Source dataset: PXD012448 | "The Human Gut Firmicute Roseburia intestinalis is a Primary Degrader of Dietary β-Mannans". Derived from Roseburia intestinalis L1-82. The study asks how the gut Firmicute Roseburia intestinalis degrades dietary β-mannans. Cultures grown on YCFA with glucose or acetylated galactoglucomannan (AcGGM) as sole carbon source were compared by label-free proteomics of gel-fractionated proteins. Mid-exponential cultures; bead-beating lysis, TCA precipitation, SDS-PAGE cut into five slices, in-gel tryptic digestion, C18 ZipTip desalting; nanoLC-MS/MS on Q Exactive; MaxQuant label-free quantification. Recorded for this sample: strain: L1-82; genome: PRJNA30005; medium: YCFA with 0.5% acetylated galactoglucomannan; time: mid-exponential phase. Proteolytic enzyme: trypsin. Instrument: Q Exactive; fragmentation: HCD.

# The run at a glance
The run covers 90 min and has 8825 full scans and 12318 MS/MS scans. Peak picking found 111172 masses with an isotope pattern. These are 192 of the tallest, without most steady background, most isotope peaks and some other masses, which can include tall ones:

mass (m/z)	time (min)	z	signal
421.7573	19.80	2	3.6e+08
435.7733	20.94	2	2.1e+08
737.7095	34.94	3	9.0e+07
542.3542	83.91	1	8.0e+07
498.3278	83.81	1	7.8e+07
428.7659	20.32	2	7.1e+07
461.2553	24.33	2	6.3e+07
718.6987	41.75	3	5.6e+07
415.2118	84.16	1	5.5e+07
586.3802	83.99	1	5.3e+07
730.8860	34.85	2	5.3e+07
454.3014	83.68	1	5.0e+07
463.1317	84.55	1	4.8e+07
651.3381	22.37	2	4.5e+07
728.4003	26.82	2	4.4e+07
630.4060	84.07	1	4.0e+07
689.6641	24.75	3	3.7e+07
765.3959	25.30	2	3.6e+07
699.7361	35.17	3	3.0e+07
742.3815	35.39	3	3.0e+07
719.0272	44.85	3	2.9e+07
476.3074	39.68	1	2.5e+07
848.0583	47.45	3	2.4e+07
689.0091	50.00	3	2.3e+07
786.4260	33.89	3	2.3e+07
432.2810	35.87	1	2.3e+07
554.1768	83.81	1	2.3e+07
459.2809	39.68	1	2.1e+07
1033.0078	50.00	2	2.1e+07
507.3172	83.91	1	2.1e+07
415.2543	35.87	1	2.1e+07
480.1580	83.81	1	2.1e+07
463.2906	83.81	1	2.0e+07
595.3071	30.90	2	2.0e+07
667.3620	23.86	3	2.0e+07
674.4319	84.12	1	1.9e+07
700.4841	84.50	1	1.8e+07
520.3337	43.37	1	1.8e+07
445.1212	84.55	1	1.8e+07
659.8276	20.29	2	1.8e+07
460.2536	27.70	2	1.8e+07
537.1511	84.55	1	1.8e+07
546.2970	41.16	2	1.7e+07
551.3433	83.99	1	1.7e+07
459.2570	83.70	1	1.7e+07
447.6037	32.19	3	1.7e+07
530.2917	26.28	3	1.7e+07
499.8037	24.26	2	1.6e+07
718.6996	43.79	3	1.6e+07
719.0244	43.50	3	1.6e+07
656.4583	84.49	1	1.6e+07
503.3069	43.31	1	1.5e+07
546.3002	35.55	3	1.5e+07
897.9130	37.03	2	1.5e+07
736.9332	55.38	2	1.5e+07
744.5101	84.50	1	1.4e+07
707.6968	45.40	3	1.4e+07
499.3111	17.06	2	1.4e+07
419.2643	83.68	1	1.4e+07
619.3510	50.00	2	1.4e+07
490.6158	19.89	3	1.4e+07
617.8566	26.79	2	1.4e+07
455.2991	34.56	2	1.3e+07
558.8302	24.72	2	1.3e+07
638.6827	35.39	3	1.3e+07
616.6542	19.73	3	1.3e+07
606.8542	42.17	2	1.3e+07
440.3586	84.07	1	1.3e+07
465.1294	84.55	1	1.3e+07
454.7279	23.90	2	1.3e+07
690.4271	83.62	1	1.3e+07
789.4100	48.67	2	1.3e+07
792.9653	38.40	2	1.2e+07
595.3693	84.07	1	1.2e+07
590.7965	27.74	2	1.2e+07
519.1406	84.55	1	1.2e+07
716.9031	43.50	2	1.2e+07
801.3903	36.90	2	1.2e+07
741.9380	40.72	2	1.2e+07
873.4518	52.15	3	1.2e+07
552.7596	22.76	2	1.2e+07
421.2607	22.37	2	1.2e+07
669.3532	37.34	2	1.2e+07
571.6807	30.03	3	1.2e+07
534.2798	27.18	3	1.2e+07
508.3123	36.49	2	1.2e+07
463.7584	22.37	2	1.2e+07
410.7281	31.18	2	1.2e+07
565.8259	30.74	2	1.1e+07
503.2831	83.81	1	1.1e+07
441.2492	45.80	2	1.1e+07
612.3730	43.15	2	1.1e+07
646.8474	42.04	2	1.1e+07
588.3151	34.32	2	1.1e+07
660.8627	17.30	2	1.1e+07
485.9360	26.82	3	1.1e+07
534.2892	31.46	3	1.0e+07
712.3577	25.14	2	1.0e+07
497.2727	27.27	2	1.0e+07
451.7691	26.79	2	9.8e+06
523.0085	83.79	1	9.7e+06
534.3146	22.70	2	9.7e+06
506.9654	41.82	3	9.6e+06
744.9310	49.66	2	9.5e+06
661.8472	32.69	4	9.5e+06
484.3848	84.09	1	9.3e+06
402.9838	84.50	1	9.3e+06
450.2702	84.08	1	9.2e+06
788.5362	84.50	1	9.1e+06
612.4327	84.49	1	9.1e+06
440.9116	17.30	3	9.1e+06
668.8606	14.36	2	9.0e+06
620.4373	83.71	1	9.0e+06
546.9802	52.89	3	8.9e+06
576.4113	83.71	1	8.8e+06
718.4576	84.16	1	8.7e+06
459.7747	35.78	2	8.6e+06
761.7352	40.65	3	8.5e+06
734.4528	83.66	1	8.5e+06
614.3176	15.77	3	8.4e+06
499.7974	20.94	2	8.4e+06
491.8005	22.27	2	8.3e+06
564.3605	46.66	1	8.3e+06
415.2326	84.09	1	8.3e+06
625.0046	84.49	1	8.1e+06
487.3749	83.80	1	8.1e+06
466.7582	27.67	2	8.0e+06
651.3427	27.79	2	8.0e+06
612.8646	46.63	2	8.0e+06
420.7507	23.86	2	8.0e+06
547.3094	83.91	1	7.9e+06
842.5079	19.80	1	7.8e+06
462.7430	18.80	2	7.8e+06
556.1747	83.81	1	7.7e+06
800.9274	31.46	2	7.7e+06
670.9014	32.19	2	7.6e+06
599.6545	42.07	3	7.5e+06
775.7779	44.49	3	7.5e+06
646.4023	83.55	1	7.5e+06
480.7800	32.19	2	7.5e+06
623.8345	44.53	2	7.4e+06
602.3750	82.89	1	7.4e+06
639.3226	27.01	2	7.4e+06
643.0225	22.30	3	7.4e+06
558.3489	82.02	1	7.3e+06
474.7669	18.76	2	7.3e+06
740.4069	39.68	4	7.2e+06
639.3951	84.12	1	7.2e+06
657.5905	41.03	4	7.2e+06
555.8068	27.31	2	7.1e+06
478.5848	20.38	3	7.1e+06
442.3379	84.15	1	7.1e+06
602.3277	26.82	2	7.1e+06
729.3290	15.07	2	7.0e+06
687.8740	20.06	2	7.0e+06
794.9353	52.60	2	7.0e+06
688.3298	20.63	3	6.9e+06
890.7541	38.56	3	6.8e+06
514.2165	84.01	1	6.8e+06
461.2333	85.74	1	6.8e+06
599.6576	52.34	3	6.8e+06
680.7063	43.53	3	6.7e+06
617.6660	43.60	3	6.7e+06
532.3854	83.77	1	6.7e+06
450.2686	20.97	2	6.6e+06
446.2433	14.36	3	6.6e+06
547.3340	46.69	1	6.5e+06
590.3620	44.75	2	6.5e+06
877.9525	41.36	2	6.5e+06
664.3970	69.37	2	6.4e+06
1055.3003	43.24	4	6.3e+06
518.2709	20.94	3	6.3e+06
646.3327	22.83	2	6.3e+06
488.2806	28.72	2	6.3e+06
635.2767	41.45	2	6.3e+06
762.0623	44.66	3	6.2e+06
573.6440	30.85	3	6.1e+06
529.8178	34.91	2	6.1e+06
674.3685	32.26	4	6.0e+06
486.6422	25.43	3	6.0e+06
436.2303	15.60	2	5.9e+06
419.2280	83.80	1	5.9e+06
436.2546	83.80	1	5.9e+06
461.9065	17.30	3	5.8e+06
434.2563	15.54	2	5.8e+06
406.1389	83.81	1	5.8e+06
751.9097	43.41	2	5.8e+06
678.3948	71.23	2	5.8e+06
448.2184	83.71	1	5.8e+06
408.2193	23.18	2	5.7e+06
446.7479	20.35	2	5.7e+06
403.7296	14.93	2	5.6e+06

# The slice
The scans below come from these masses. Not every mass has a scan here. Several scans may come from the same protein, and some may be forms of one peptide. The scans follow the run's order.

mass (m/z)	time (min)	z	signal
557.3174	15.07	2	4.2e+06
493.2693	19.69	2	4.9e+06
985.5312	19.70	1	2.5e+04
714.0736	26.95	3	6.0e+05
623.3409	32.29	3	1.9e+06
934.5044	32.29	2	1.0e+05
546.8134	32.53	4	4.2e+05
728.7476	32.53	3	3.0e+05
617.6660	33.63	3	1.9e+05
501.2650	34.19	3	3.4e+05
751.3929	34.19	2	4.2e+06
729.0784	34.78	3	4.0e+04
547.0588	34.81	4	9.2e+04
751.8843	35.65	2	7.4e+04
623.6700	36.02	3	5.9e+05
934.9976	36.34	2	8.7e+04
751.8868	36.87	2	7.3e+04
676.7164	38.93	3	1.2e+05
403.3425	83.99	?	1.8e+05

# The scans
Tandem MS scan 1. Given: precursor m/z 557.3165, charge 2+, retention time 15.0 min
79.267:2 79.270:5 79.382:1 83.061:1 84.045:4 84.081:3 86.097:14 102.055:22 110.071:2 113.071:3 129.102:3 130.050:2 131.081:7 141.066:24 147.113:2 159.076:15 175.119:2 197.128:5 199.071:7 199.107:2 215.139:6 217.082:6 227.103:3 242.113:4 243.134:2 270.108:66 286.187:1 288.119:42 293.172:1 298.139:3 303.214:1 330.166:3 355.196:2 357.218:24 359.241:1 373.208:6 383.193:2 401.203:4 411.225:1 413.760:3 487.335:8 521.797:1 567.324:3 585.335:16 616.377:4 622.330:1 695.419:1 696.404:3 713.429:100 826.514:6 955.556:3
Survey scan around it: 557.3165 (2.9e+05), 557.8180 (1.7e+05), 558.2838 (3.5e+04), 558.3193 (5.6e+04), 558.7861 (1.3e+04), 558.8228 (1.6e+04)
Identified fragments: 713.429 -> y6; 270.108 -> b3-H2O; 288.119 -> b3; 141.066 -> b2-H2O; 357.218 -> y6++; 102.055 -> immonium E; 159.076 -> b2; 86.097 -> immonium L/I; 487.335 -> y4; 199.071 -> int. SE-H2O; 131.081 -> a2; 373.208 -> a4; 215.139 -> int. EI-CO; 826.514 -> y7; 217.082 -> int. SE; 616.377 -> y5; 401.203 -> b4; 84.045 -> immonium E-H2O; 955.556 -> y8; 696.404 -> y6-NH3; 84.081 -> immonium K-NH3; 129.102 -> y1-H2O; 298.139 -> int. PEA; 567.324 -> int. PEAIR; 413.760 -> y7++; 227.103 -> int. PE; 330.166 -> int. SEI; 199.107 -> int. PE-CO; 243.134 -> int. EI; 383.193 -> b4-H2O; 147.113 -> y1; 303.214 -> y2; 695.419 -> y6-H2O; 521.797 -> y9++; 411.225 -> int. IPEA; 286.187 -> y2-NH3
Top hit: ASEIPEAIRK - 99%
Source protein: Small ribosomal subunit protein uS5 (rpsE, C7GCY7)

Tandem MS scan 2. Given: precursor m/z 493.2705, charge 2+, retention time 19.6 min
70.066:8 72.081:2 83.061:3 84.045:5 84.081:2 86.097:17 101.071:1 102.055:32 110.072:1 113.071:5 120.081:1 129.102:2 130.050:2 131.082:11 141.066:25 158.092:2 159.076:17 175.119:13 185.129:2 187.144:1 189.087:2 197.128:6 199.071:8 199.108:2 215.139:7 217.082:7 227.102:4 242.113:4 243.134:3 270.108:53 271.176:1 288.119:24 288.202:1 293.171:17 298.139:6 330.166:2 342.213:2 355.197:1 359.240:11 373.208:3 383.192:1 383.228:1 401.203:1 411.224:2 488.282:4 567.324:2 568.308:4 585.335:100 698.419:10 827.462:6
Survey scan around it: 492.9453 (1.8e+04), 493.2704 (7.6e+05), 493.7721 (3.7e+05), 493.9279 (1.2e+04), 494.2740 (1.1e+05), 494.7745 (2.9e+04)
Compared with scan 1, this peptide measures about 128.09 Da lighter. Shared peaks include scan 1's b2, b3 and b4. Shifted by that mass, divided by the ion's charge: that scan's y2 to 175.119 (y1 here), y4 to 359.240 (y3 here), y5 to 488.282 (y4 here), y6 to 585.335 (y5 here), y6++ to 293.171 (y5++ here).
Identified fragments: 585.335 -> y5; 270.108 -> b3-H2O; 102.055 -> immonium E; 141.066 -> b2-H2O; 288.119 -> b3; 86.097 -> immonium L/I; 293.171 -> y5++; 159.076 -> b2; 175.119 -> y1; 131.082 -> a2; 359.240 -> y3; 698.419 -> y6; 199.071 -> int. SE-H2O; 70.066 -> immonium P; 215.139 -> int. EI-CO; 217.082 -> int. SE; 827.462 -> y7; 298.139 -> int. PEA; 84.045 -> immonium E-H2O; 488.282 -> y4; 568.308 -> y5-NH3; 227.102 -> int. PE; 373.208 -> a4; 243.134 -> int. EI; 199.108 -> int. PE-CO; 330.166 -> int. SEI; 189.087 -> int. SE-CO; 342.213 -> y3-NH3; 411.224 -> int. IPEA; 158.092 -> y1-NH3; 567.324 -> y5-H2O; 185.129 -> int. AI; 271.176 -> y2-NH3; 288.202 -> y2; 401.203 -> b4; 383.192 -> b4-H2O
Top hit: ASEIPEAIR - 99%
Source protein: Small ribosomal subunit protein uS5 (rpsE, C7GCY7)

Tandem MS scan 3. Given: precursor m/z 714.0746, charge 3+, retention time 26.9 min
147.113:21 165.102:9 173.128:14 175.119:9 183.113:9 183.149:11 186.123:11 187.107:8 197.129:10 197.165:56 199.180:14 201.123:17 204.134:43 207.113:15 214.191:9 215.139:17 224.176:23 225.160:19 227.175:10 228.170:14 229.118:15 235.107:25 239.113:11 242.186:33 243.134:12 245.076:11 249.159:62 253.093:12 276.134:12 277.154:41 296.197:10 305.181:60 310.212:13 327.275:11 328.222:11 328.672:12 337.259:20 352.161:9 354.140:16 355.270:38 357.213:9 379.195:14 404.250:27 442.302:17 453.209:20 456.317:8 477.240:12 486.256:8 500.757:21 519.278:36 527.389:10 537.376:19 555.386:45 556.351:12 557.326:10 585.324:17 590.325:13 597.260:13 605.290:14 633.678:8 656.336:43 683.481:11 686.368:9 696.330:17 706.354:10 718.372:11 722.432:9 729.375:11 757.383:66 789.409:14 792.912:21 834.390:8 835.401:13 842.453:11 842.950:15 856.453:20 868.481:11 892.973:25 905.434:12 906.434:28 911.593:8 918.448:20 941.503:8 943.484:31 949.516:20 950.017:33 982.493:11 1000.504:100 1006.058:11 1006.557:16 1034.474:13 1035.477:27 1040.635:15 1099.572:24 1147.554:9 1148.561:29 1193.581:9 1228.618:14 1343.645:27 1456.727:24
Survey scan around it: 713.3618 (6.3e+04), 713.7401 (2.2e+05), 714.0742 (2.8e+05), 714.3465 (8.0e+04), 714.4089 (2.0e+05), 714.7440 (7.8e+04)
Identified fragments: 1000.504 -> y10; 757.383 -> y7; 305.181 -> y3; 555.386 -> b5; 204.134 -> y2; 656.336 -> y6; 355.270 -> b3; 519.278 -> y5; 950.017 -> y18++ M+1; 242.186 -> b2; 943.484 -> y9; 1343.645 -> y13; 404.250 -> y4; 892.973 -> y17++; 1456.727 -> y14; 1099.572 -> y11; 224.176 -> b2-H2O; 500.757 -> y10++; 792.912 -> y15++; 147.113 -> y1; 337.259 -> b3-H2O; 453.209 -> int. VTHD; 856.453 -> y8; 949.516 -> y18++; 537.376 -> b5-H2O; 225.160 -> b2-NH3; 201.123 -> int. TV; 442.302 -> int. ITVK; 215.139 -> int. IT; 354.140 -> int. THD; 1006.557 -> y19++ M+1; 229.118 -> int. LD; 842.950 -> y16++ M+1; 1040.635 -> b9; 173.128 -> int. TV-CO; 379.195 -> y7++; 228.170 -> int. VK; 199.180 -> int. LI-CO; 1228.618 -> y12; 310.212 -> int. LIT-H2O; 328.672 -> y6++; 253.093 -> int. HD; 842.453 -> y16++; 982.493 -> y10-H2O; 683.481 -> b6; 239.113 -> int. TH; 245.076 -> int. DE; 868.481 -> b16++; 186.123 -> y2-H2O; 1006.058 -> y19++; 328.222 -> int. LIT; 327.275 -> a3; 527.389 -> a5; 197.129 -> int. IT-H2O; 227.175 -> int. LI; 183.113 -> int. TV-H2O; 357.213 -> int. KLD; 352.161 -> int. HDV; 214.191 -> a2; 187.107 -> y2-NH3; 486.256 -> int. KLDE; 911.593 -> b8; 456.317 -> b4
Top hit: KLITVKLDEVGSVTHDVTGK as its M+1 isotope - 99%
Source protein: Small ribosomal subunit protein uS5 (rpsE, C7GCY7)

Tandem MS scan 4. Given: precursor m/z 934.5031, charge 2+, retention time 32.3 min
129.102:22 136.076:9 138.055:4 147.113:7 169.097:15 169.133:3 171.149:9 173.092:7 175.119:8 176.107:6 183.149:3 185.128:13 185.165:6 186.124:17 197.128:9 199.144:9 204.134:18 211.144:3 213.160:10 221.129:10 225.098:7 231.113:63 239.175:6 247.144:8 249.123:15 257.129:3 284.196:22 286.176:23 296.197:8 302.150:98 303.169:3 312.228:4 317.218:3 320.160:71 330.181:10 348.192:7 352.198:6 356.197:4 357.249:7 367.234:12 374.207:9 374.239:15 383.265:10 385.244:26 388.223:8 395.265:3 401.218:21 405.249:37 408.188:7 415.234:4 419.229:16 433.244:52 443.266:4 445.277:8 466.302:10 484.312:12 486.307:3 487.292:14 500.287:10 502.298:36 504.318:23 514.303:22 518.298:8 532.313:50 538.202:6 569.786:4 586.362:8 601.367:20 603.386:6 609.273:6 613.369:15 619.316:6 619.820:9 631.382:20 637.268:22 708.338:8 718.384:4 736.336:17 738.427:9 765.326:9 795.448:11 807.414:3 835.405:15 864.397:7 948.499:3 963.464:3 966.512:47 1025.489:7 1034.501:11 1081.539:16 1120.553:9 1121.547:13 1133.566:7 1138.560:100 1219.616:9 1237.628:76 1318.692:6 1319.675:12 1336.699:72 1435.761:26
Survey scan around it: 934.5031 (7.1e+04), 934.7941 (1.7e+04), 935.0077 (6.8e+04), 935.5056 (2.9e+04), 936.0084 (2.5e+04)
Identified fragments: 1138.560 -> y13; 302.150 -> b3-H2O; 1237.628 -> y14; 1336.699 -> y15; 320.160 -> b3; 231.113 -> b2-H2O; 433.244 -> b4; 532.313 -> b5; 966.512 -> y11; 405.249 -> a4; 502.298 -> y6; 1435.761 -> y16; 385.244 -> int. TALV; 286.176 -> int. TAL; 504.318 -> a5; 129.102 -> y1-H2O; 284.196 -> int. ALV; 514.303 -> b5-H2O; 631.382 -> b6; 601.367 -> y7; 204.134 -> y2; 186.124 -> y2-H2O; 1081.539 -> y12; 249.123 -> b2; 613.369 -> b6-H2O; 374.239 -> y4; 185.128 -> int. AL; 1121.547 -> y13-H2O M+1; 1319.675 -> y15-NH3; 795.448 -> y9; 383.265 -> int. ALVV; 213.160 -> int. LV; 221.129 -> a2; 171.149 -> int. VV-CO; 1120.553 -> y13-H2O; 1219.616 -> y14-H2O; 199.144 -> int. VV; 738.427 -> y8; 445.277 -> y5; 147.113 -> y1; 173.092 -> int. TA; 185.165 -> int. LV-CO; 1318.692 -> y15-H2O; 619.316 -> y14++; 603.386 -> a6; 415.234 -> b4-H2O; 569.786 -> y13++; 312.228 -> int. LVV; 718.384 -> y16++; 317.218 -> y3
Top hit: FTALVVVGDGNGHVGAGLGK - 99%
Source protein: Small ribosomal subunit protein uS5 (rpsE, C7GCY7)

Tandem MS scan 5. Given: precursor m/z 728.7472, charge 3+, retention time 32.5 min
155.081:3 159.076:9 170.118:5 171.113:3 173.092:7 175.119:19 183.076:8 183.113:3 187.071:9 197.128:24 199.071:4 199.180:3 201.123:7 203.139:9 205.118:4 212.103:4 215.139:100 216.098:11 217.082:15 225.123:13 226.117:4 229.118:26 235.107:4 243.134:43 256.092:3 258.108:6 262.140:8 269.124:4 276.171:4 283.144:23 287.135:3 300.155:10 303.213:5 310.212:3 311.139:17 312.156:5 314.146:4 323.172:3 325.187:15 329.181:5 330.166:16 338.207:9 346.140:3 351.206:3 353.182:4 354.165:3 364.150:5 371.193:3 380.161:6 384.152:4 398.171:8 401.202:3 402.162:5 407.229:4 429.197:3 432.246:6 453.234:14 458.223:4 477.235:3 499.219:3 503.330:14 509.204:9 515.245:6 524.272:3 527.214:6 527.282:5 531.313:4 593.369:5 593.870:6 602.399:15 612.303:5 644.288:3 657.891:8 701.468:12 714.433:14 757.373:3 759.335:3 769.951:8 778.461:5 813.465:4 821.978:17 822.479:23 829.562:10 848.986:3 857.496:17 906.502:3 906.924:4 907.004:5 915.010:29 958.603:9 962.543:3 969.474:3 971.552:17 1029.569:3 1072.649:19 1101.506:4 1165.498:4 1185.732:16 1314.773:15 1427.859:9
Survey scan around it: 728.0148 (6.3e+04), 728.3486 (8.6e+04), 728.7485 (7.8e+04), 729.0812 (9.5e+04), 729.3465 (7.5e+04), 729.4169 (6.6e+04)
Identified fragments: 215.139 -> a2; 243.134 -> b2; 915.010 -> y16++; 229.118 -> int. ID; 822.479 -> y14++ M+1; 175.119 -> y1; 1072.649 -> y9; 821.978 -> y14++; 971.552 -> y17++; 857.496 -> y15++; 1185.732 -> y10; 1314.773 -> y11; 602.399 -> y5; 714.433 -> y12++; 503.330 -> y4; 453.234 -> b4-H2O; 225.123 -> b2-H2O; 701.468 -> y6; 216.098 -> int. SQ; 300.155 -> int. IDA; 829.562 -> y7; 958.603 -> y8; 338.207 -> b3-H2O; 159.076 -> int. AS; 1427.859 -> y12; 187.071 -> int. DA; 657.891 -> y11++; 769.951 -> y13-NH3++; 201.123 -> int. SI; 593.870 -> y10++ M+1; 907.004 -> y16-NH3++ M+1; 778.461 -> y13++; 329.181 -> int. SQL; 303.213 -> y2; 593.369 -> y10++; 402.162 -> int. DASQ; 353.182 -> int. QLE-H2O; 813.465 -> y14-NH3++; 458.223 -> int. SQLE; 269.124 -> int. ASQ-H2O; 906.502 -> y16-NH3++; 848.986 -> y15-NH3++; 183.113 -> int. SI-H2O; 524.272 -> b5-H2O; 962.543 -> y17-H2O++; 757.373 -> b7; 287.135 -> int. ASQ; 371.193 -> int. QLE
Top hit: EIIDASQLELNEKVVSIKR - 99%
Source protein: Small ribosomal subunit protein uS5 (rpsE, C7GCY7)

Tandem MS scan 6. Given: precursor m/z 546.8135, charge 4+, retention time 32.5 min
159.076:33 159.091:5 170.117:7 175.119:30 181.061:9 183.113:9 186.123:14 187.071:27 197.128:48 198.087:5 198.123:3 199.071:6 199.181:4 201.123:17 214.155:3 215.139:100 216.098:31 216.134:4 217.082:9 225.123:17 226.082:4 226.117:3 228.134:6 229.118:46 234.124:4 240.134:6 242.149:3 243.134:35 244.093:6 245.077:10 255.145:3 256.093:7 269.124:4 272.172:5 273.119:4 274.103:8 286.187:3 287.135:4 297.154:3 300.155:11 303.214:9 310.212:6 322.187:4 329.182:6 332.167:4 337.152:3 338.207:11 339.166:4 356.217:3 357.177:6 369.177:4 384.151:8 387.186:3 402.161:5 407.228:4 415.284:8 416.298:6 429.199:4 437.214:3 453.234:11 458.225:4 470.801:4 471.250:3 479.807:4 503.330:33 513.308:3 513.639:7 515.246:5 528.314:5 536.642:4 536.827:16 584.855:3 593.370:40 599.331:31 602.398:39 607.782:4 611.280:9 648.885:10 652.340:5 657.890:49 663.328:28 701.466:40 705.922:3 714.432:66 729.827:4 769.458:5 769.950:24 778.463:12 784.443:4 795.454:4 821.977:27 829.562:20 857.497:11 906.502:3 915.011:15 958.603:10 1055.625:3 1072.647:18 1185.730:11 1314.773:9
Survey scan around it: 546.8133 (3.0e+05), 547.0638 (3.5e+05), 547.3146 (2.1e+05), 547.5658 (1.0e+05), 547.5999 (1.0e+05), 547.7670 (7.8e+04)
The same neutral mass as scan 5, at another charge and at about the same time. The peaks in common include that scan's y10++, y11, y11++, y12++, y13++, y14++, y15++ and y16++.
Identified fragments: 215.139 -> a2; 714.432 -> y12++; 657.890 -> y11++; 229.118 -> int. ID; 593.370 -> y10++; 701.466 -> y6; 602.398 -> y5; 243.134 -> b2; 503.330 -> y4; 159.076 -> int. AS; 216.098 -> int. SQ; 175.119 -> y1; 821.977 -> y14++; 187.071 -> int. DA; 769.950 -> y13-NH3++; 829.562 -> y7; 1072.647 -> y9; 201.123 -> int. SI; 225.123 -> b2-H2O; 536.827 -> y9++; 915.011 -> y16++; 778.463 -> y13++; 1185.730 -> y10; 453.234 -> b4-H2O; 857.497 -> y15++; 300.155 -> int. IDA; 338.207 -> b3-H2O; 648.885 -> y11-H2O++; 958.603 -> y8; 1314.773 -> y11; 183.113 -> int. SI-H2O; 303.214 -> y2; 274.103 -> int. DAS; 415.284 -> y7++; 256.093 -> int. DAS-H2O; 244.093 -> int. NE; 357.177 -> int. ELN; 329.182 -> int. SQL; 228.134 -> int. LN; 416.298 -> y3; 402.161 -> int. DASQ; 528.314 -> y9-NH3++; 198.087 -> int. SQ-H2O; 769.458 -> y13-H2O++; 287.135 -> int. ASQ; 479.807 -> y8++; 226.082 -> int. NE-H2O; 458.225 -> int. SQLE; 470.801 -> y8-H2O++; 339.166 -> int. ELN-H2O; 269.124 -> int. ASQ-H2O; 242.149 -> int. QL; 584.855 -> y10-NH3++; 1055.625 -> y9-NH3; 286.187 -> y2-NH3; 705.922 -> y12-NH3++; 387.186 -> int. IDAS; 214.155 -> int. QL-CO; 906.502 -> y16-NH3++; 356.217 -> b3
Top hit: EIIDASQLELNEKVVSIKR - 99%
Source protein: Small ribosomal subunit protein uS5 (rpsE, C7GCY7)

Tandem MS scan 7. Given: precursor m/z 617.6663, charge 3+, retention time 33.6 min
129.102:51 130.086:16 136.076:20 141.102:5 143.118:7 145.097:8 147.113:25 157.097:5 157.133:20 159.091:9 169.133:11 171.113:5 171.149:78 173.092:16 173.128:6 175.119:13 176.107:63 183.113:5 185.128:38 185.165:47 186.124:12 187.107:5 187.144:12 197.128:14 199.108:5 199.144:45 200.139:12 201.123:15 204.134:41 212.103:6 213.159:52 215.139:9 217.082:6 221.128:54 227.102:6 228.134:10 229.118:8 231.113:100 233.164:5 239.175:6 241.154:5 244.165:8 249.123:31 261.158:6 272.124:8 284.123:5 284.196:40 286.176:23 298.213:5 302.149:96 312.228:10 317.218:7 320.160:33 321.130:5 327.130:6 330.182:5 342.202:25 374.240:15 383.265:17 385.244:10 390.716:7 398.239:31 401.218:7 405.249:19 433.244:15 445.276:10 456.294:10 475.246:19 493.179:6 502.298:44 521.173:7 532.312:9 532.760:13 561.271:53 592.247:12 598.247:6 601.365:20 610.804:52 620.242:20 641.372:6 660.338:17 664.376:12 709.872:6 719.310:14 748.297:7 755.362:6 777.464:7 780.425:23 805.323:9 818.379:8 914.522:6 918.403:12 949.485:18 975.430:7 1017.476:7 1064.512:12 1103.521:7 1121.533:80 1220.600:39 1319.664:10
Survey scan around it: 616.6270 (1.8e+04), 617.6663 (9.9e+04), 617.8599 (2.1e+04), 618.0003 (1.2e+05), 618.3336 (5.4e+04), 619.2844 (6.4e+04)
Relative to scan 4, the neutral mass is about 17.01 Da lighter. Shared peaks include scan 4's b5, y1, y2, y3, y4, y5, y6 and y7. Moved by the same mass, divided by the ion's charge: scan 4's y11 to 949.485, y12 to 1064.512, y13 to 1121.533, y13++ to 561.271, y14 to 1220.600.
Identified fragments: 231.113 -> b2-H2O; 302.149 -> b3-H2O; 1121.533 -> y13; 171.149 -> int. VV-CO; 221.128 -> a2; 561.271 -> y13++; 610.804 -> y14++; 213.159 -> int. LV; 129.102 -> y1-H2O; 185.165 -> int. LV-CO; 199.144 -> int. VV; 502.298 -> y6; 204.134 -> y2; 284.196 -> int. ALV; 1220.600 -> y14; 185.128 -> int. AL; 320.160 -> b3; 249.123 -> b2; 147.113 -> y1; 286.176 -> int. TAL; 601.365 -> y7; 157.133 -> int. AL-CO; 475.246 -> y11++; 405.249 -> a4; 949.485 -> y11; 383.265 -> int. ALVV; 660.338 -> y15++; 173.092 -> int. TA; 130.086 -> y1-NH3; 433.244 -> b4; 374.240 -> y4; 532.760 -> y12++; 186.124 -> y2-H2O; 1064.512 -> y12; 1319.664 -> y15; 385.244 -> int. TALV; 312.228 -> int. LVV; 228.134 -> int. VGA; 445.276 -> y5; 532.312 -> b5; 145.097 -> int. TA-CO; 272.124 -> int. VGD; 1103.521 -> y13-H2O; 317.218 -> y3; 143.118 -> int. GL-CO; 709.872 -> y16++; 171.113 -> int. GL; 187.107 -> y2-NH3; 298.213 -> int. VVV; 157.097 -> int. VG
Top hit: FTALVVVGDGN(-17.03)GHVGAGLGK - 70%; alternatively something else - 30%
Source protein: Small ribosomal subunit protein uS5 (rpsE, C7GCY7), if the peptide is right

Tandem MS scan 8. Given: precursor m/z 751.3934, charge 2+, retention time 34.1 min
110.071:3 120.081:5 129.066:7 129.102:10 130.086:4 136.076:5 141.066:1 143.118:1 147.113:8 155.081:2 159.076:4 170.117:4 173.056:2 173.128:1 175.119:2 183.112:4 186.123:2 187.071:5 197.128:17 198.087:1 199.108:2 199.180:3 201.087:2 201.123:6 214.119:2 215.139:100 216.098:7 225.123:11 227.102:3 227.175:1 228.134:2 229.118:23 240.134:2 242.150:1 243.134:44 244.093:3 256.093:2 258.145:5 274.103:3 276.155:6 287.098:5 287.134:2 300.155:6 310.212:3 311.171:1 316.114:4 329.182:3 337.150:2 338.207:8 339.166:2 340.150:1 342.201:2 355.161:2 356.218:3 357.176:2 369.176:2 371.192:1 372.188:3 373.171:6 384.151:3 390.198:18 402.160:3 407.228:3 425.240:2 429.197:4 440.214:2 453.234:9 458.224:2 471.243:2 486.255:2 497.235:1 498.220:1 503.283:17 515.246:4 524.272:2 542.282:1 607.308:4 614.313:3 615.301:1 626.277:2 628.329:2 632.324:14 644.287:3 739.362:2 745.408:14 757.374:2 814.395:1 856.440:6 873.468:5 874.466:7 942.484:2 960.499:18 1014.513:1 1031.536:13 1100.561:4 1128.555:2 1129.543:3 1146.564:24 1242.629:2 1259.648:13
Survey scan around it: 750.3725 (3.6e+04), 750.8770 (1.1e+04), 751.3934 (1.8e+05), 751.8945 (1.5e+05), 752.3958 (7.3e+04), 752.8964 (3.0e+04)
Relative to scan 5, this peptide measures about 682.45 Da lighter. Shared peaks include that scan's b2 and b7. Shifted by that mass: that scan's y7 to 147.113 (y1 here), y8 to 276.155 (y2 here), y9 to 390.198 (y3 here), y10 to 503.283 (y4 here), y11 to 632.324 (y5 here).
Identified fragments: 215.139 -> a2; 243.134 -> b2; 1146.564 -> y10; 229.118 -> int. ID; 390.198 -> y3; 960.499 -> y8; 503.283 -> y4; 632.324 -> y5; 745.408 -> y6; 1259.648 -> y11; 1031.536 -> y9; 225.123 -> b2-H2O; 129.102 -> y1-H2O; 453.234 -> b4-H2O; 338.207 -> b3-H2O; 147.113 -> y1; 216.098 -> int. SQ; 201.123 -> int. ID-CO; 373.171 -> y3-NH3; 856.440 -> y7-NH3; 276.155 -> y2; 300.155 -> int. IDA; 187.071 -> int. DA; 258.145 -> y2-H2O; 873.468 -> y7; 159.076 -> int. AS; 130.086 -> y1-NH3; 1129.543 -> y10-NH3; 614.313 -> y5-H2O; 244.093 -> int. NE; 356.218 -> b3; 372.188 -> y3-H2O; 199.180 -> int. II-CO; 329.182 -> int. SQL; 402.160 -> int. DASQ; 274.103 -> int. DAS; 458.224 -> int. SQLE; 1128.555 -> y10-H2O; 524.272 -> b5-H2O; 757.374 -> b7; 228.134 -> int. LN; 471.243 -> b4; 357.176 -> int. ELN; 486.255 -> y4-NH3; 256.093 -> int. DAS-H2O; 287.134 -> int. ASQ; 739.362 -> b7-H2O; 342.201 -> int. IID; 1242.629 -> y11-NH3; 942.484 -> y8-H2O; 339.166 -> int. ELN-H2O; 1014.513 -> y9-NH3; 242.150 -> int. QL; 615.301 -> y5-NH3; 311.171 -> int. SQL-H2O; 542.282 -> b5; 371.192 -> int. QLE; 227.175 -> int. II; 141.066 -> int. AS-H2O; 198.087 -> int. SQ-H2O
Top hit: EIIDASQLELNEK - 99%
Source protein: Small ribosomal subunit protein uS5 (rpsE, C7GCY7)

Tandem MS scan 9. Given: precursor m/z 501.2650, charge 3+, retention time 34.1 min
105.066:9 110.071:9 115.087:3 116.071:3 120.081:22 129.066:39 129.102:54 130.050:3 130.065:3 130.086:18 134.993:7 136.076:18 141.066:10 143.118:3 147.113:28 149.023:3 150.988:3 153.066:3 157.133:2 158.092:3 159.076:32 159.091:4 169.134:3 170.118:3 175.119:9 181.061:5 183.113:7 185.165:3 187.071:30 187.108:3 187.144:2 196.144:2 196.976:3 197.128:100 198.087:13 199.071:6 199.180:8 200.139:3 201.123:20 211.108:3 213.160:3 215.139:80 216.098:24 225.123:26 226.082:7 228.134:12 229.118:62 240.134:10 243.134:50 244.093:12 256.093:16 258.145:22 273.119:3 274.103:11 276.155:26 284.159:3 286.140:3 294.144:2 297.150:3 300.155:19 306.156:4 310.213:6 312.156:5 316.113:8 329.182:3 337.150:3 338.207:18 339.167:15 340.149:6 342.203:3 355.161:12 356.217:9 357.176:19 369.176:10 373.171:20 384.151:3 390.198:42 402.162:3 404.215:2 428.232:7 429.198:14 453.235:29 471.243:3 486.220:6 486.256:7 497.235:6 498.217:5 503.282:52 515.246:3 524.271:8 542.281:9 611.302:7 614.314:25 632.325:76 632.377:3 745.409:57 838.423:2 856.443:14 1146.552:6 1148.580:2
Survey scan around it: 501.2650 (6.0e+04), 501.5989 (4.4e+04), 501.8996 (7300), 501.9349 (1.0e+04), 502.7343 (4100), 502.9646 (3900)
Same neutral mass as scan 8, at another charge and at about the same time. Shared peaks include that scan's b5, y1, y2, y3, y4, y5, y6 and y10.
Identified fragments: 215.139 -> a2; 632.325 -> y5; 229.118 -> int. ID; 745.409 -> y6; 129.102 -> y1-H2O; 503.282 -> y4; 243.134 -> b2; 390.198 -> y3; 159.076 -> int. AS; 187.071 -> int. DA; 453.235 -> b4-H2O; 147.113 -> y1; 225.123 -> b2-H2O; 276.155 -> y2; 614.314 -> y5-H2O; 216.098 -> int. SQ; 258.145 -> y2-H2O; 201.123 -> int. ID-CO; 373.171 -> y3-NH3; 300.155 -> int. IDA; 357.176 -> int. ELN; 338.207 -> b3-H2O; 130.086 -> y1-NH3; 256.093 -> int. DAS-H2O; 339.167 -> int. ELN-H2O; 856.443 -> y7-NH3; 198.087 -> int. SQ-H2O; 228.134 -> int. LN; 244.093 -> int. NE; 274.103 -> int. DAS; 141.066 -> int. AS-H2O; 542.281 -> b5; 356.217 -> b3; 524.271 -> b5-H2O; 226.082 -> int. NE-H2O; 611.302 -> b6-H2O; 428.232 -> y7-H2O++; 486.256 -> y4-NH3; 486.220 -> int. ELNE; 1146.552 -> y10; 471.243 -> b4; 329.182 -> int. SQL; 402.162 -> int. DASQ; 342.203 -> int. IID; 200.139 -> int. LN-CO
Top hit: EIIDASQLELNEK - 99%
Source protein: Small ribosomal subunit protein uS5 (rpsE, C7GCY7)

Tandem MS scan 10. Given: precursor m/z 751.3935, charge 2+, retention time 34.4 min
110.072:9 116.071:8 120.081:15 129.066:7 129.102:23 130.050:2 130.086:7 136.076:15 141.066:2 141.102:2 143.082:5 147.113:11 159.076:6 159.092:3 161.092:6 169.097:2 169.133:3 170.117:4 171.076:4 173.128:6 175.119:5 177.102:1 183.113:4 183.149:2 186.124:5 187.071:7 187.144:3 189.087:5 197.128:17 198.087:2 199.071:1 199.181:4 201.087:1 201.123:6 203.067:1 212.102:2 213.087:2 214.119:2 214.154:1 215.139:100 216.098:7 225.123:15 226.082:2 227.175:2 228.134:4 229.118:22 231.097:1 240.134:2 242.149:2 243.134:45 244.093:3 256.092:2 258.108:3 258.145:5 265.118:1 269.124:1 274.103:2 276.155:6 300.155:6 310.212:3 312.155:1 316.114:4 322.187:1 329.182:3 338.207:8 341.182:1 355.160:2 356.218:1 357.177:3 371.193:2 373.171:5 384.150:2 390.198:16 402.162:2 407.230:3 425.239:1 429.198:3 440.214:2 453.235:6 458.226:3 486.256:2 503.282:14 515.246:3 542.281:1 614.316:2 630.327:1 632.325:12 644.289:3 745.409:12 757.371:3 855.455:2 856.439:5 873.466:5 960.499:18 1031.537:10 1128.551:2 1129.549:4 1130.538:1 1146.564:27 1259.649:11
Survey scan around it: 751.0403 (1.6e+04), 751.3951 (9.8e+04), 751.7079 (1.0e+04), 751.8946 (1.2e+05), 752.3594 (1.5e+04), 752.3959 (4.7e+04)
Same precursor as scan 8 and at about the same time. Shared peaks include that scan's y4, y5, y6, y7, y8, y9, y10 and y11.
Identified fragments: 215.139 -> a2; 243.134 -> b2; 1146.564 -> y10; 129.102 -> y1-H2O; 229.118 -> int. ID; 960.499 -> y8; 390.198 -> y3; 225.123 -> b2-H2O; 503.282 -> y4; 632.325 -> y5; 745.409 -> y6; 1259.649 -> y11; 147.113 -> y1; 1031.537 -> y9; 338.207 -> b3-H2O; 216.098 -> int. SQ; 130.086 -> y1-NH3; 187.071 -> int. DA; 201.123 -> int. ID-CO; 453.235 -> b4-H2O; 276.155 -> y2; 300.155 -> int. IDA; 159.076 -> int. AS; 373.171 -> y3-NH3; 258.145 -> y2-H2O; 873.466 -> y7; 856.439 -> y7-NH3; 228.134 -> int. LN; 199.181 -> int. II-CO; 458.226 -> int. SQLE; 357.177 -> int. ELN; 757.371 -> b7; 329.182 -> int. SQL; 244.093 -> int. NE; 1128.551 -> y10-H2O; 227.175 -> int. II; 274.103 -> int. DAS; 402.162 -> int. DASQ; 614.316 -> y5-H2O; 855.455 -> y7-H2O; 256.092 -> int. DAS-H2O; 226.082 -> int. NE-H2O; 141.066 -> int. AS-H2O; 242.149 -> int. QL; 198.087 -> int. SQ-H2O; 371.193 -> int. QLE; 486.256 -> y4-NH3; 214.154 -> int. QL-CO; 630.327 -> y11++; 542.281 -> b5; 356.218 -> b3
Top hit: EIIDASQLELNEK - 99%
Source protein: Small ribosomal subunit protein uS5 (rpsE, C7GCY7)

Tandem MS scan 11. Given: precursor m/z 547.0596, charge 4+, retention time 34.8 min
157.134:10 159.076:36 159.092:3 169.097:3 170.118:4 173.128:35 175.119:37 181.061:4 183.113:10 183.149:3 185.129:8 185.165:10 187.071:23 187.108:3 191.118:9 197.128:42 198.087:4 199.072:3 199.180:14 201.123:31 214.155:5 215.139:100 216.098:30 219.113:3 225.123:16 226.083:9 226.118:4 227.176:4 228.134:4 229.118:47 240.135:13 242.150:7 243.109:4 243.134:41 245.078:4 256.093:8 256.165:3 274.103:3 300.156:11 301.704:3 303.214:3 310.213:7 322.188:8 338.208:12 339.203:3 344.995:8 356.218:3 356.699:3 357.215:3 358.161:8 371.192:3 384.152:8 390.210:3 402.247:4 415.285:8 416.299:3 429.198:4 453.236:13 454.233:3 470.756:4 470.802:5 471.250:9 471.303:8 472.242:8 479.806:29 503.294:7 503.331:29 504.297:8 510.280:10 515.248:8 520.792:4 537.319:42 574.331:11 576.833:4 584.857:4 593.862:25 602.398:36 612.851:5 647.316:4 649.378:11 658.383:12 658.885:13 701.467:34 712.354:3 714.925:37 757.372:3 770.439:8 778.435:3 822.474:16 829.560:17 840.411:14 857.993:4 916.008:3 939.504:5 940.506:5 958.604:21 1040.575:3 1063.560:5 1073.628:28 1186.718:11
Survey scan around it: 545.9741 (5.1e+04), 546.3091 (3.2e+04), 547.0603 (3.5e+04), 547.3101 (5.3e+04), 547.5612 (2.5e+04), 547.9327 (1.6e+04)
Against scan 6, this peptide measures about 0.98 Da heavier. Shared peaks include that scan's y3, y4, y5, y6, y7, y7++, y8 and y8++. Moved by the same mass, divided by the ion's charge: scan 6's y9 to 1073.628, y9++ to 537.319, y10 to 1186.718, y10++ to 593.862, y11++ to 658.383.
Identified fragments: 215.139 -> a2; 229.118 -> int. ID; 537.319 -> y9++; 243.134 -> b2; 714.925 -> y12++; 175.119 -> y1; 159.076 -> int. AS; 602.398 -> y5; 173.128 -> int. SI-CO; 701.467 -> y6; 201.123 -> int. SI; 216.098 -> int. SQ; 503.331 -> y4; 479.806 -> y8++; 1073.628 -> y9; 593.862 -> y10++; 187.071 -> int. DA; 958.604 -> y8; 829.560 -> y7; 822.474 -> y14++; 225.123 -> b2-H2O; 199.180 -> int. II-CO; 658.885 -> y11++ M+1; 453.236 -> b4-H2O; 658.383 -> y11++; 338.208 -> b3-H2O; 300.156 -> int. IDA; 649.378 -> y11-H2O++; 1186.718 -> y10; 183.113 -> int. SI-H2O; 471.250 -> b4; 358.161 -> int. ELN(+0.98); 472.242 -> int. N(+0.98)EKV; 415.285 -> y7++; 770.439 -> y13-NH3++; 256.093 -> int. DAS-H2O; 242.150 -> int. QL; 470.802 -> y8-H2O++; 214.155 -> int. QL-CO; 227.176 -> int. II; 584.857 -> y10-H2O++; 857.993 -> y15++; 245.078 -> int. N(+0.98)E; 198.087 -> int. SQ-H2O; 339.203 -> int. EKV-H2O; 169.097 -> int. VS-H2O; 356.218 -> b3; 274.103 -> int. DAS; 301.704 -> y5++; 757.372 -> b7; 187.108 -> int. VS; 357.215 -> int. EKV; 416.299 -> y3; 303.214 -> y2; 371.192 -> int. QLE
Top hit: EIIDASQLELN(+0.98)EKVVSIKR - 99%
Source protein: Small ribosomal subunit protein uS5 (rpsE, C7GCY7)

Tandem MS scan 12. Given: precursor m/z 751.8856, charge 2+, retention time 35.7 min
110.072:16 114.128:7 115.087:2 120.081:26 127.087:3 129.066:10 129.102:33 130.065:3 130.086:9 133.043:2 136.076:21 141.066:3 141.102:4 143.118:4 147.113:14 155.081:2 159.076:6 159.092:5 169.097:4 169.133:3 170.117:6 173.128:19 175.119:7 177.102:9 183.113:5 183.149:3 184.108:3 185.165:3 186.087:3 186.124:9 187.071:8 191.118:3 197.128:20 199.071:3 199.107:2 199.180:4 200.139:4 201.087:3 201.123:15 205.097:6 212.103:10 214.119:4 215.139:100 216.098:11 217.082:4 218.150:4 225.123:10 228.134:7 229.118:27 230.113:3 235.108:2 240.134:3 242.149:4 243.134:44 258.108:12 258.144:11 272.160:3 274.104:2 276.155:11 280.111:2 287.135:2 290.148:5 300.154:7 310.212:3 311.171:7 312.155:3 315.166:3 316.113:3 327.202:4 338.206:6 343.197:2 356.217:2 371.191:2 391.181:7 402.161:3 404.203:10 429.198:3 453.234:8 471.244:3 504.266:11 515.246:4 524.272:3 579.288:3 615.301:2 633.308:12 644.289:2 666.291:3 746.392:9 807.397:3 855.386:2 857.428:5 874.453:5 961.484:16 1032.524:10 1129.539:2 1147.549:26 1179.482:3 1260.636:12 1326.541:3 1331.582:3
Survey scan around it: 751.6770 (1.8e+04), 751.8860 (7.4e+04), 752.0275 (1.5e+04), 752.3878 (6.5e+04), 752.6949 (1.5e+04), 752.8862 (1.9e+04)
Compared with scan 9, this peptide measures about 0.98 Da heavier. Recurring here: scan 9's b2, b3, b4, y1 and y2. Shifted by that mass: scan 9's y3 to 391.181, y4 to 504.266, y5 to 633.308, y6 to 746.392, y10 to 1147.549.
Identified fragments: 215.139 -> a2; 243.134 -> b2; 129.102 -> y1-H2O; 229.118 -> int. ID; 1147.549 -> y10; 961.484 -> y8; 201.123 -> int. ID-CO; 147.113 -> y1; 1260.636 -> y11; 633.308 -> y5; 216.098 -> int. SQ; 258.144 -> y2-H2O; 504.266 -> y4; 276.155 -> y2; 225.123 -> b2-H2O; 1032.524 -> y9; 746.392 -> y6; 130.086 -> y1-NH3; 187.071 -> int. DA; 453.234 -> b4-H2O; 391.181 -> y3; 300.154 -> int. IDA; 159.076 -> int. AS; 338.206 -> b3-H2O; 874.453 -> y7; 857.428 -> y7-NH3; 242.149 -> int. QL; 471.244 -> b4; 402.161 -> int. DASQ; 141.066 -> int. AS-H2O; 524.272 -> b5-H2O; 371.191 -> int. QLE; 615.301 -> y5-H2O; 356.217 -> b3; 1129.539 -> y10-H2O; 274.104 -> int. DAS; 287.135 -> int. ASQ
Top hit: EIIDASQLELN(+0.98)EK - 99%
Source protein: Small ribosomal subunit protein uS5 (rpsE, C7GCY7)

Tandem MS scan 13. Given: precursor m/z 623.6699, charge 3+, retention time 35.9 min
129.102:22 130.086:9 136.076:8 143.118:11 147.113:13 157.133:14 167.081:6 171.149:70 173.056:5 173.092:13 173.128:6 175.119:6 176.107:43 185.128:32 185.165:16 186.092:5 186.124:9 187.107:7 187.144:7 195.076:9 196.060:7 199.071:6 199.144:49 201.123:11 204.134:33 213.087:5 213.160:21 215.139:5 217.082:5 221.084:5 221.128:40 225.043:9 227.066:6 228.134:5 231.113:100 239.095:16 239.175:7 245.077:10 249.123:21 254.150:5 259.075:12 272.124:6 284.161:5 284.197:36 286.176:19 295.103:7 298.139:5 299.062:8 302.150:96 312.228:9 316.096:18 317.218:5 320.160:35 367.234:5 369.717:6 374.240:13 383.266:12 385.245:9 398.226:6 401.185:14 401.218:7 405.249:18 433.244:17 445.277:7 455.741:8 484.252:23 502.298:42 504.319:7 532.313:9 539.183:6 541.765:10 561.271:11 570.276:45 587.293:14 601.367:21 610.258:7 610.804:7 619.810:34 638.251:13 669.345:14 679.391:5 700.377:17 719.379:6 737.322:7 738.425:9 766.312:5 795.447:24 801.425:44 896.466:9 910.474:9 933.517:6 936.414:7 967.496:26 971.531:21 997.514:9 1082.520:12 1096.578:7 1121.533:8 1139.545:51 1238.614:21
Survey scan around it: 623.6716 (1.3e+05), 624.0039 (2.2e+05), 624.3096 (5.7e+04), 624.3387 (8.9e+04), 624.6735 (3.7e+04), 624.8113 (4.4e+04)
Relative to scan 4, the neutral mass is about 1.00 Da heavier. Recurring here: scan 4's y2, y3, y4, y5, y6, y7, y8 and y9. Shifted by that mass, divided by the ion's charge: that scan's y11 to 967.496, y12 to 1082.520, y13 to 1139.545, y13++ to 570.276, y14 to 1238.614.
Identified fragments: 231.113 -> b2-H2O; 302.150 -> b3-H2O; 171.149 -> int. VV-CO; 1139.545 -> y13; 199.144 -> int. VV; 570.276 -> y13++; 502.298 -> y6; 221.128 -> a2; 284.197 -> int. ALV; 320.160 -> b3; 619.810 -> y14++; 204.134 -> y2; 185.128 -> int. AL; 967.496 -> y11; 795.447 -> y9; 484.252 -> y11++; 129.102 -> y1-H2O; 213.160 -> int. LV; 1238.614 -> y14; 249.123 -> b2; 601.367 -> y7; 286.176 -> int. TAL; 405.249 -> a4; 433.244 -> b4; 185.165 -> int. LV-CO; 157.133 -> int. AL-CO; 669.345 -> y15++; 147.113 -> y1; 374.240 -> y4; 173.092 -> int. TA; 383.266 -> int. ALVV; 1082.520 -> y12; 561.271 -> y13-H2O++; 541.765 -> y12++; 532.313 -> b5; 910.474 -> y10; 738.425 -> y8; 312.228 -> int. LVV; 385.245 -> int. TALV; 130.086 -> y1-NH3; 186.124 -> y2-H2O; 1121.533 -> y13-H2O; 455.741 -> y10++; 610.804 -> y14-H2O++; 187.107 -> y2-NH3; 445.277 -> y5; 504.319 -> a5; 398.226 -> y9++; 272.124 -> int. VGD; 369.717 -> y8++; 173.056 -> int. GD; 317.218 -> y3; 228.134 -> int. VGA
Top hit: FTALVVVGDGN(+0.98)GHVGAGLGK - 99%
Source protein: Small ribosomal subunit protein uS5 (rpsE, C7GCY7)

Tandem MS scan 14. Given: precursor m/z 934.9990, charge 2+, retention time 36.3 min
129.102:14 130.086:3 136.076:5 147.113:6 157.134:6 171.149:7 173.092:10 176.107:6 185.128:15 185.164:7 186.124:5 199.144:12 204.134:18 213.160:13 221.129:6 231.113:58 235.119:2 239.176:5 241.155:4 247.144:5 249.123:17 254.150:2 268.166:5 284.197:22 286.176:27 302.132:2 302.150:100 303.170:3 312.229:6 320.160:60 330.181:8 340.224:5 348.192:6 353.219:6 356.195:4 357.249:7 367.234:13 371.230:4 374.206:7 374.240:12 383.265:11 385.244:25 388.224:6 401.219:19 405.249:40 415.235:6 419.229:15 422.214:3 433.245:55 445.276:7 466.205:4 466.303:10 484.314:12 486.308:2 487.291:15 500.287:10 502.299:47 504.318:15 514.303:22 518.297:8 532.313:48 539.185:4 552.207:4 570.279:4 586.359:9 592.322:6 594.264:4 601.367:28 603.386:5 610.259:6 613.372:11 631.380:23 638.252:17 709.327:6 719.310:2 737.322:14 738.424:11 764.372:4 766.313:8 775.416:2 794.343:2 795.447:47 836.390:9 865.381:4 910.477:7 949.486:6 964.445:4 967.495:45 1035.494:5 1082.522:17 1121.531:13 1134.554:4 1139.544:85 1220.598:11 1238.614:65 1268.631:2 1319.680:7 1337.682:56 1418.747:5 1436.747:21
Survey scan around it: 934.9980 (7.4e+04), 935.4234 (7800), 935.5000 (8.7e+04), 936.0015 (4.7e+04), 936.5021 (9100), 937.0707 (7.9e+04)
The same neutral mass as scan 13, in a different charge state and at about the same time. The peaks in common include scan 13's y8, y9, y10, y11, y12, y13, y13++ and y14.
Identified fragments: 302.150 -> b3-H2O; 1139.544 -> y13; 1238.614 -> y14; 320.160 -> b3; 231.113 -> b2-H2O; 1337.682 -> y15; 433.245 -> b4; 532.313 -> b5; 795.447 -> y9; 502.299 -> y6; 967.495 -> y11; 405.249 -> a4; 601.367 -> y7; 286.176 -> int. TAL; 385.244 -> int. TALV; 631.380 -> b6; 514.303 -> b5-H2O; 284.197 -> int. ALV; 1436.747 -> y16; 204.134 -> y2; 249.123 -> b2; 1082.522 -> y12; 185.128 -> int. AL; 504.318 -> a5; 129.102 -> y1-H2O; 1121.531 -> y13-H2O; 213.160 -> int. LV; 374.240 -> y4; 199.144 -> int. VV; 383.265 -> int. ALVV; 613.372 -> b6-H2O; 738.424 -> y8; 1220.598 -> y14-H2O; 173.092 -> int. TA; 171.149 -> int. VV-CO; 910.477 -> y10; 185.164 -> int. LV-CO; 1319.680 -> y15-H2O; 445.276 -> y5; 415.235 -> b4-H2O; 221.129 -> a2; 157.134 -> int. AL-CO; 147.113 -> y1; 312.229 -> int. LVV; 603.386 -> a6; 268.166 -> int. TAL-H2O; 1418.747 -> y16-H2O; 186.124 -> y2-H2O; 570.279 -> y13++; 130.086 -> y1-NH3; 775.416 -> y17++; 1268.631 -> b13
Top hit: FTALVVVGDGN(+0.98)GHVGAGLGK - 99%
Source protein: Small ribosomal subunit protein uS5 (rpsE, C7GCY7)

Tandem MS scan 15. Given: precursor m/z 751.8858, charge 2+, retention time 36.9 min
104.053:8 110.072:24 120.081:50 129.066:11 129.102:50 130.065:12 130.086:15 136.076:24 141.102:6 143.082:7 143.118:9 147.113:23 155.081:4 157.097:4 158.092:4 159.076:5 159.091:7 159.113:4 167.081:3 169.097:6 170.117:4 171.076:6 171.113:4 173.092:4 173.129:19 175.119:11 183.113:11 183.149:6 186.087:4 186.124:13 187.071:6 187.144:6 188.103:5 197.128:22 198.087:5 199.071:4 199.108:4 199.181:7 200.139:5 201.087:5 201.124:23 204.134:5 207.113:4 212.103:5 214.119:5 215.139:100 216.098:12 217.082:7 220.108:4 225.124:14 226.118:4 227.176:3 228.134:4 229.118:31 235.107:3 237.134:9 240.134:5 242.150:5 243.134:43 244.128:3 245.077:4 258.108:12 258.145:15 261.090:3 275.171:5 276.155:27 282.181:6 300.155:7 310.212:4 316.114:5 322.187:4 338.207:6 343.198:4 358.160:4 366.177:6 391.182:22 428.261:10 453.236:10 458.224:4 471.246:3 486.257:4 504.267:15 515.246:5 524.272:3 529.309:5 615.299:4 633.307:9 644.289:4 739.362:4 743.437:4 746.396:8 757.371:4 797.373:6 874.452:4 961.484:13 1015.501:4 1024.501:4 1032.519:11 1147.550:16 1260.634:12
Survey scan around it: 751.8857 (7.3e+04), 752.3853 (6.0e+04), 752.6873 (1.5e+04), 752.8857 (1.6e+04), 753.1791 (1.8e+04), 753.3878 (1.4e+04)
Same precursor as scan 12. Shared peaks include that scan's y4, y5, y6, y7, y8, y9, y10 and y11.
Identified fragments: 215.139 -> a2; 129.102 -> y1-H2O; 243.134 -> b2; 276.155 -> y2; 147.113 -> y1; 391.182 -> y3; 1147.550 -> y10; 504.267 -> y4; 130.086 -> y1-NH3; 258.145 -> y2-H2O; 225.124 -> b2-H2O; 961.484 -> y8; 1260.634 -> y11; 1032.519 -> y9; 453.236 -> b4-H2O; 633.307 -> y5; 746.396 -> y6; 300.155 -> int. IDA; 338.207 -> b3-H2O; 757.371 -> b7; 458.224 -> int. SQLE; 358.160 -> int. ELN(+0.98); 874.452 -> y7; 739.362 -> b7-H2O; 486.257 -> y4-H2O; 1015.501 -> y9-NH3; 615.299 -> y5-H2O; 524.272 -> b5-H2O; 471.246 -> b4
Top hit: EIIDASQLELN(+0.98)EK - 99%
Source protein: Small ribosomal subunit protein uS5 (rpsE, C7GCY7)

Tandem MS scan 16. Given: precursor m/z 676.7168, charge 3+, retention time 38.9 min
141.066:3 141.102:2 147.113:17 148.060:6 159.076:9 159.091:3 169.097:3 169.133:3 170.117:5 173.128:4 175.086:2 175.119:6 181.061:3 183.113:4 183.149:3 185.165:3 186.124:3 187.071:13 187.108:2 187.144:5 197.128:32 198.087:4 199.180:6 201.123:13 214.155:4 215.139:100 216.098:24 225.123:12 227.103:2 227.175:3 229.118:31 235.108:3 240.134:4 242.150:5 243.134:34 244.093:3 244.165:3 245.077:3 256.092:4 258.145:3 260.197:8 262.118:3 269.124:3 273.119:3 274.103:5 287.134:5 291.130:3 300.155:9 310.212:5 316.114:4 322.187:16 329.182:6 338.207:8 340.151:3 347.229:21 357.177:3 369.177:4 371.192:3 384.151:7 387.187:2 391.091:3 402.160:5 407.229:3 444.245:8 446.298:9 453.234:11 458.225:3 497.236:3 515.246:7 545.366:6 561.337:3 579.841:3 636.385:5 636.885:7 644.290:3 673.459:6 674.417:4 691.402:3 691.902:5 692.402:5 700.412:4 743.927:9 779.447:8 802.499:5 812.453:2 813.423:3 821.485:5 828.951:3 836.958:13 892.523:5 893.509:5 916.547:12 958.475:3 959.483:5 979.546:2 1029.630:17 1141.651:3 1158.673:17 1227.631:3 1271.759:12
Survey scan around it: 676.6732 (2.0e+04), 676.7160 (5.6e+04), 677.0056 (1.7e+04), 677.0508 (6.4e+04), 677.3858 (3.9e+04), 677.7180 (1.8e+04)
Relative to scan 5, the neutral mass is about 156.09 Da lighter. The peaks in common include scan 5's b2. Shifted by that mass: scan 5's y4 to 347.229 (y3 here), y5 to 446.298 (y4 here), y6 to 545.366 (y5 here), y7 to 673.459 (y6 here), y8 to 802.499 (y7 here).
Identified fragments: 215.139 -> a2; 243.134 -> b2; 229.118 -> int. ID; 216.098 -> int. SQ; 347.229 -> y3; 147.113 -> y1; 1029.630 -> y9; 1158.673 -> y10; 201.123 -> int. SI; 187.071 -> int. DA; 836.958 -> y15++; 916.547 -> y8; 1271.759 -> y11; 225.123 -> b2-H2O; 453.234 -> b4-H2O; 446.298 -> y4; 743.927 -> y13++; 159.076 -> int. AS; 300.155 -> int. IDA; 338.207 -> b3-H2O; 260.197 -> y2; 779.447 -> y14++; 636.885 -> y11++ M+1; 199.180 -> int. II-CO; 545.366 -> y5; 329.182 -> int. SQL; 673.459 -> y6; 636.385 -> y11++; 893.509 -> y16++; 402.160 -> int. DASQ; 692.402 -> y12-NH3++ M+1; 691.902 -> y12-NH3++; 242.150 -> int. QL; 802.499 -> y7; 274.103 -> int. DAS; 287.134 -> int. ASQ; 256.092 -> int. DAS-H2O; 700.412 -> y12++; 183.113 -> int. SI-H2O; 198.087 -> int. SQ-H2O; 173.128 -> int. SI-CO; 240.134 -> int. EK-H2O; 214.155 -> int. QL-CO; 691.402 -> y12-H2O++; 458.225 -> int. SQLE; 371.192 -> int. QLE; 258.145 -> int. EK; 579.841 -> y10++; 141.066 -> int. AS-H2O; 244.093 -> int. NE; 169.097 -> int. VS-H2O; 357.177 -> int. ELN; 269.124 -> int. ASQ-H2O; 1141.651 -> y10-NH3; 227.175 -> int. II; 387.187 -> int. IDAS; 187.108 -> int. VS
Top hit: EIIDASQLELNEKVVSIK - 99%
Source protein: Small ribosomal subunit protein uS5 (rpsE, C7GCY7)

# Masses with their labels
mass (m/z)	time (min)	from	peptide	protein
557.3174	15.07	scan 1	ASEIPEAIRK	rpsE
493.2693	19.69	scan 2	ASEIPEAIR	rpsE
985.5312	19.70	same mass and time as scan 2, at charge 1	ASEIPEAIR	rpsE
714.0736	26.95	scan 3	KLITVKLDEVGSVTHDVTGK as its M+1 isotope	rpsE
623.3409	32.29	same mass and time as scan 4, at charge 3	FTALVVVGDGNGHVGAGLGK	rpsE
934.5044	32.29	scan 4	FTALVVVGDGNGHVGAGLGK	rpsE
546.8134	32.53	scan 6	EIIDASQLELNEKVVSIKR	rpsE
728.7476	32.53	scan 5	EIIDASQLELNEKVVSIKR	rpsE
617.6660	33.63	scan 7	FTALVVVGDGN(-17.03)GHVGAGLGK (uncertain)	rpsE, if the peptide is right
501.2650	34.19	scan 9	EIIDASQLELNEK	rpsE
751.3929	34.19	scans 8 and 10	EIIDASQLELNEK	rpsE
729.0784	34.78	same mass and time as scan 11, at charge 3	EIIDASQLELN(+0.98)EKVVSIKR	rpsE
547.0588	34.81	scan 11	EIIDASQLELN(+0.98)EKVVSIKR	rpsE
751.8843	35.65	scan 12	EIIDASQLELN(+0.98)EK	rpsE
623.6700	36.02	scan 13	FTALVVVGDGN(+0.98)GHVGAGLGK	rpsE
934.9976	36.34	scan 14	FTALVVVGDGN(+0.98)GHVGAGLGK	rpsE
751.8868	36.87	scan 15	EIIDASQLELN(+0.98)EK	rpsE
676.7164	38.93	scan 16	EIIDASQLELNEKVVSIK	rpsE
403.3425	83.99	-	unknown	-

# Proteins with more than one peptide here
- Scans 1, 2, 3, 4, 5, 6, 8, 9, 10, 11, 12, 13, 14, 15 and 16: 7 peptides of Small ribosomal subunit protein uS5 (rpsE, C7GCY7). These scans cover residues 4-22, 35-64 and 72-91 of its 169 residues. Scan 7 may belong here too.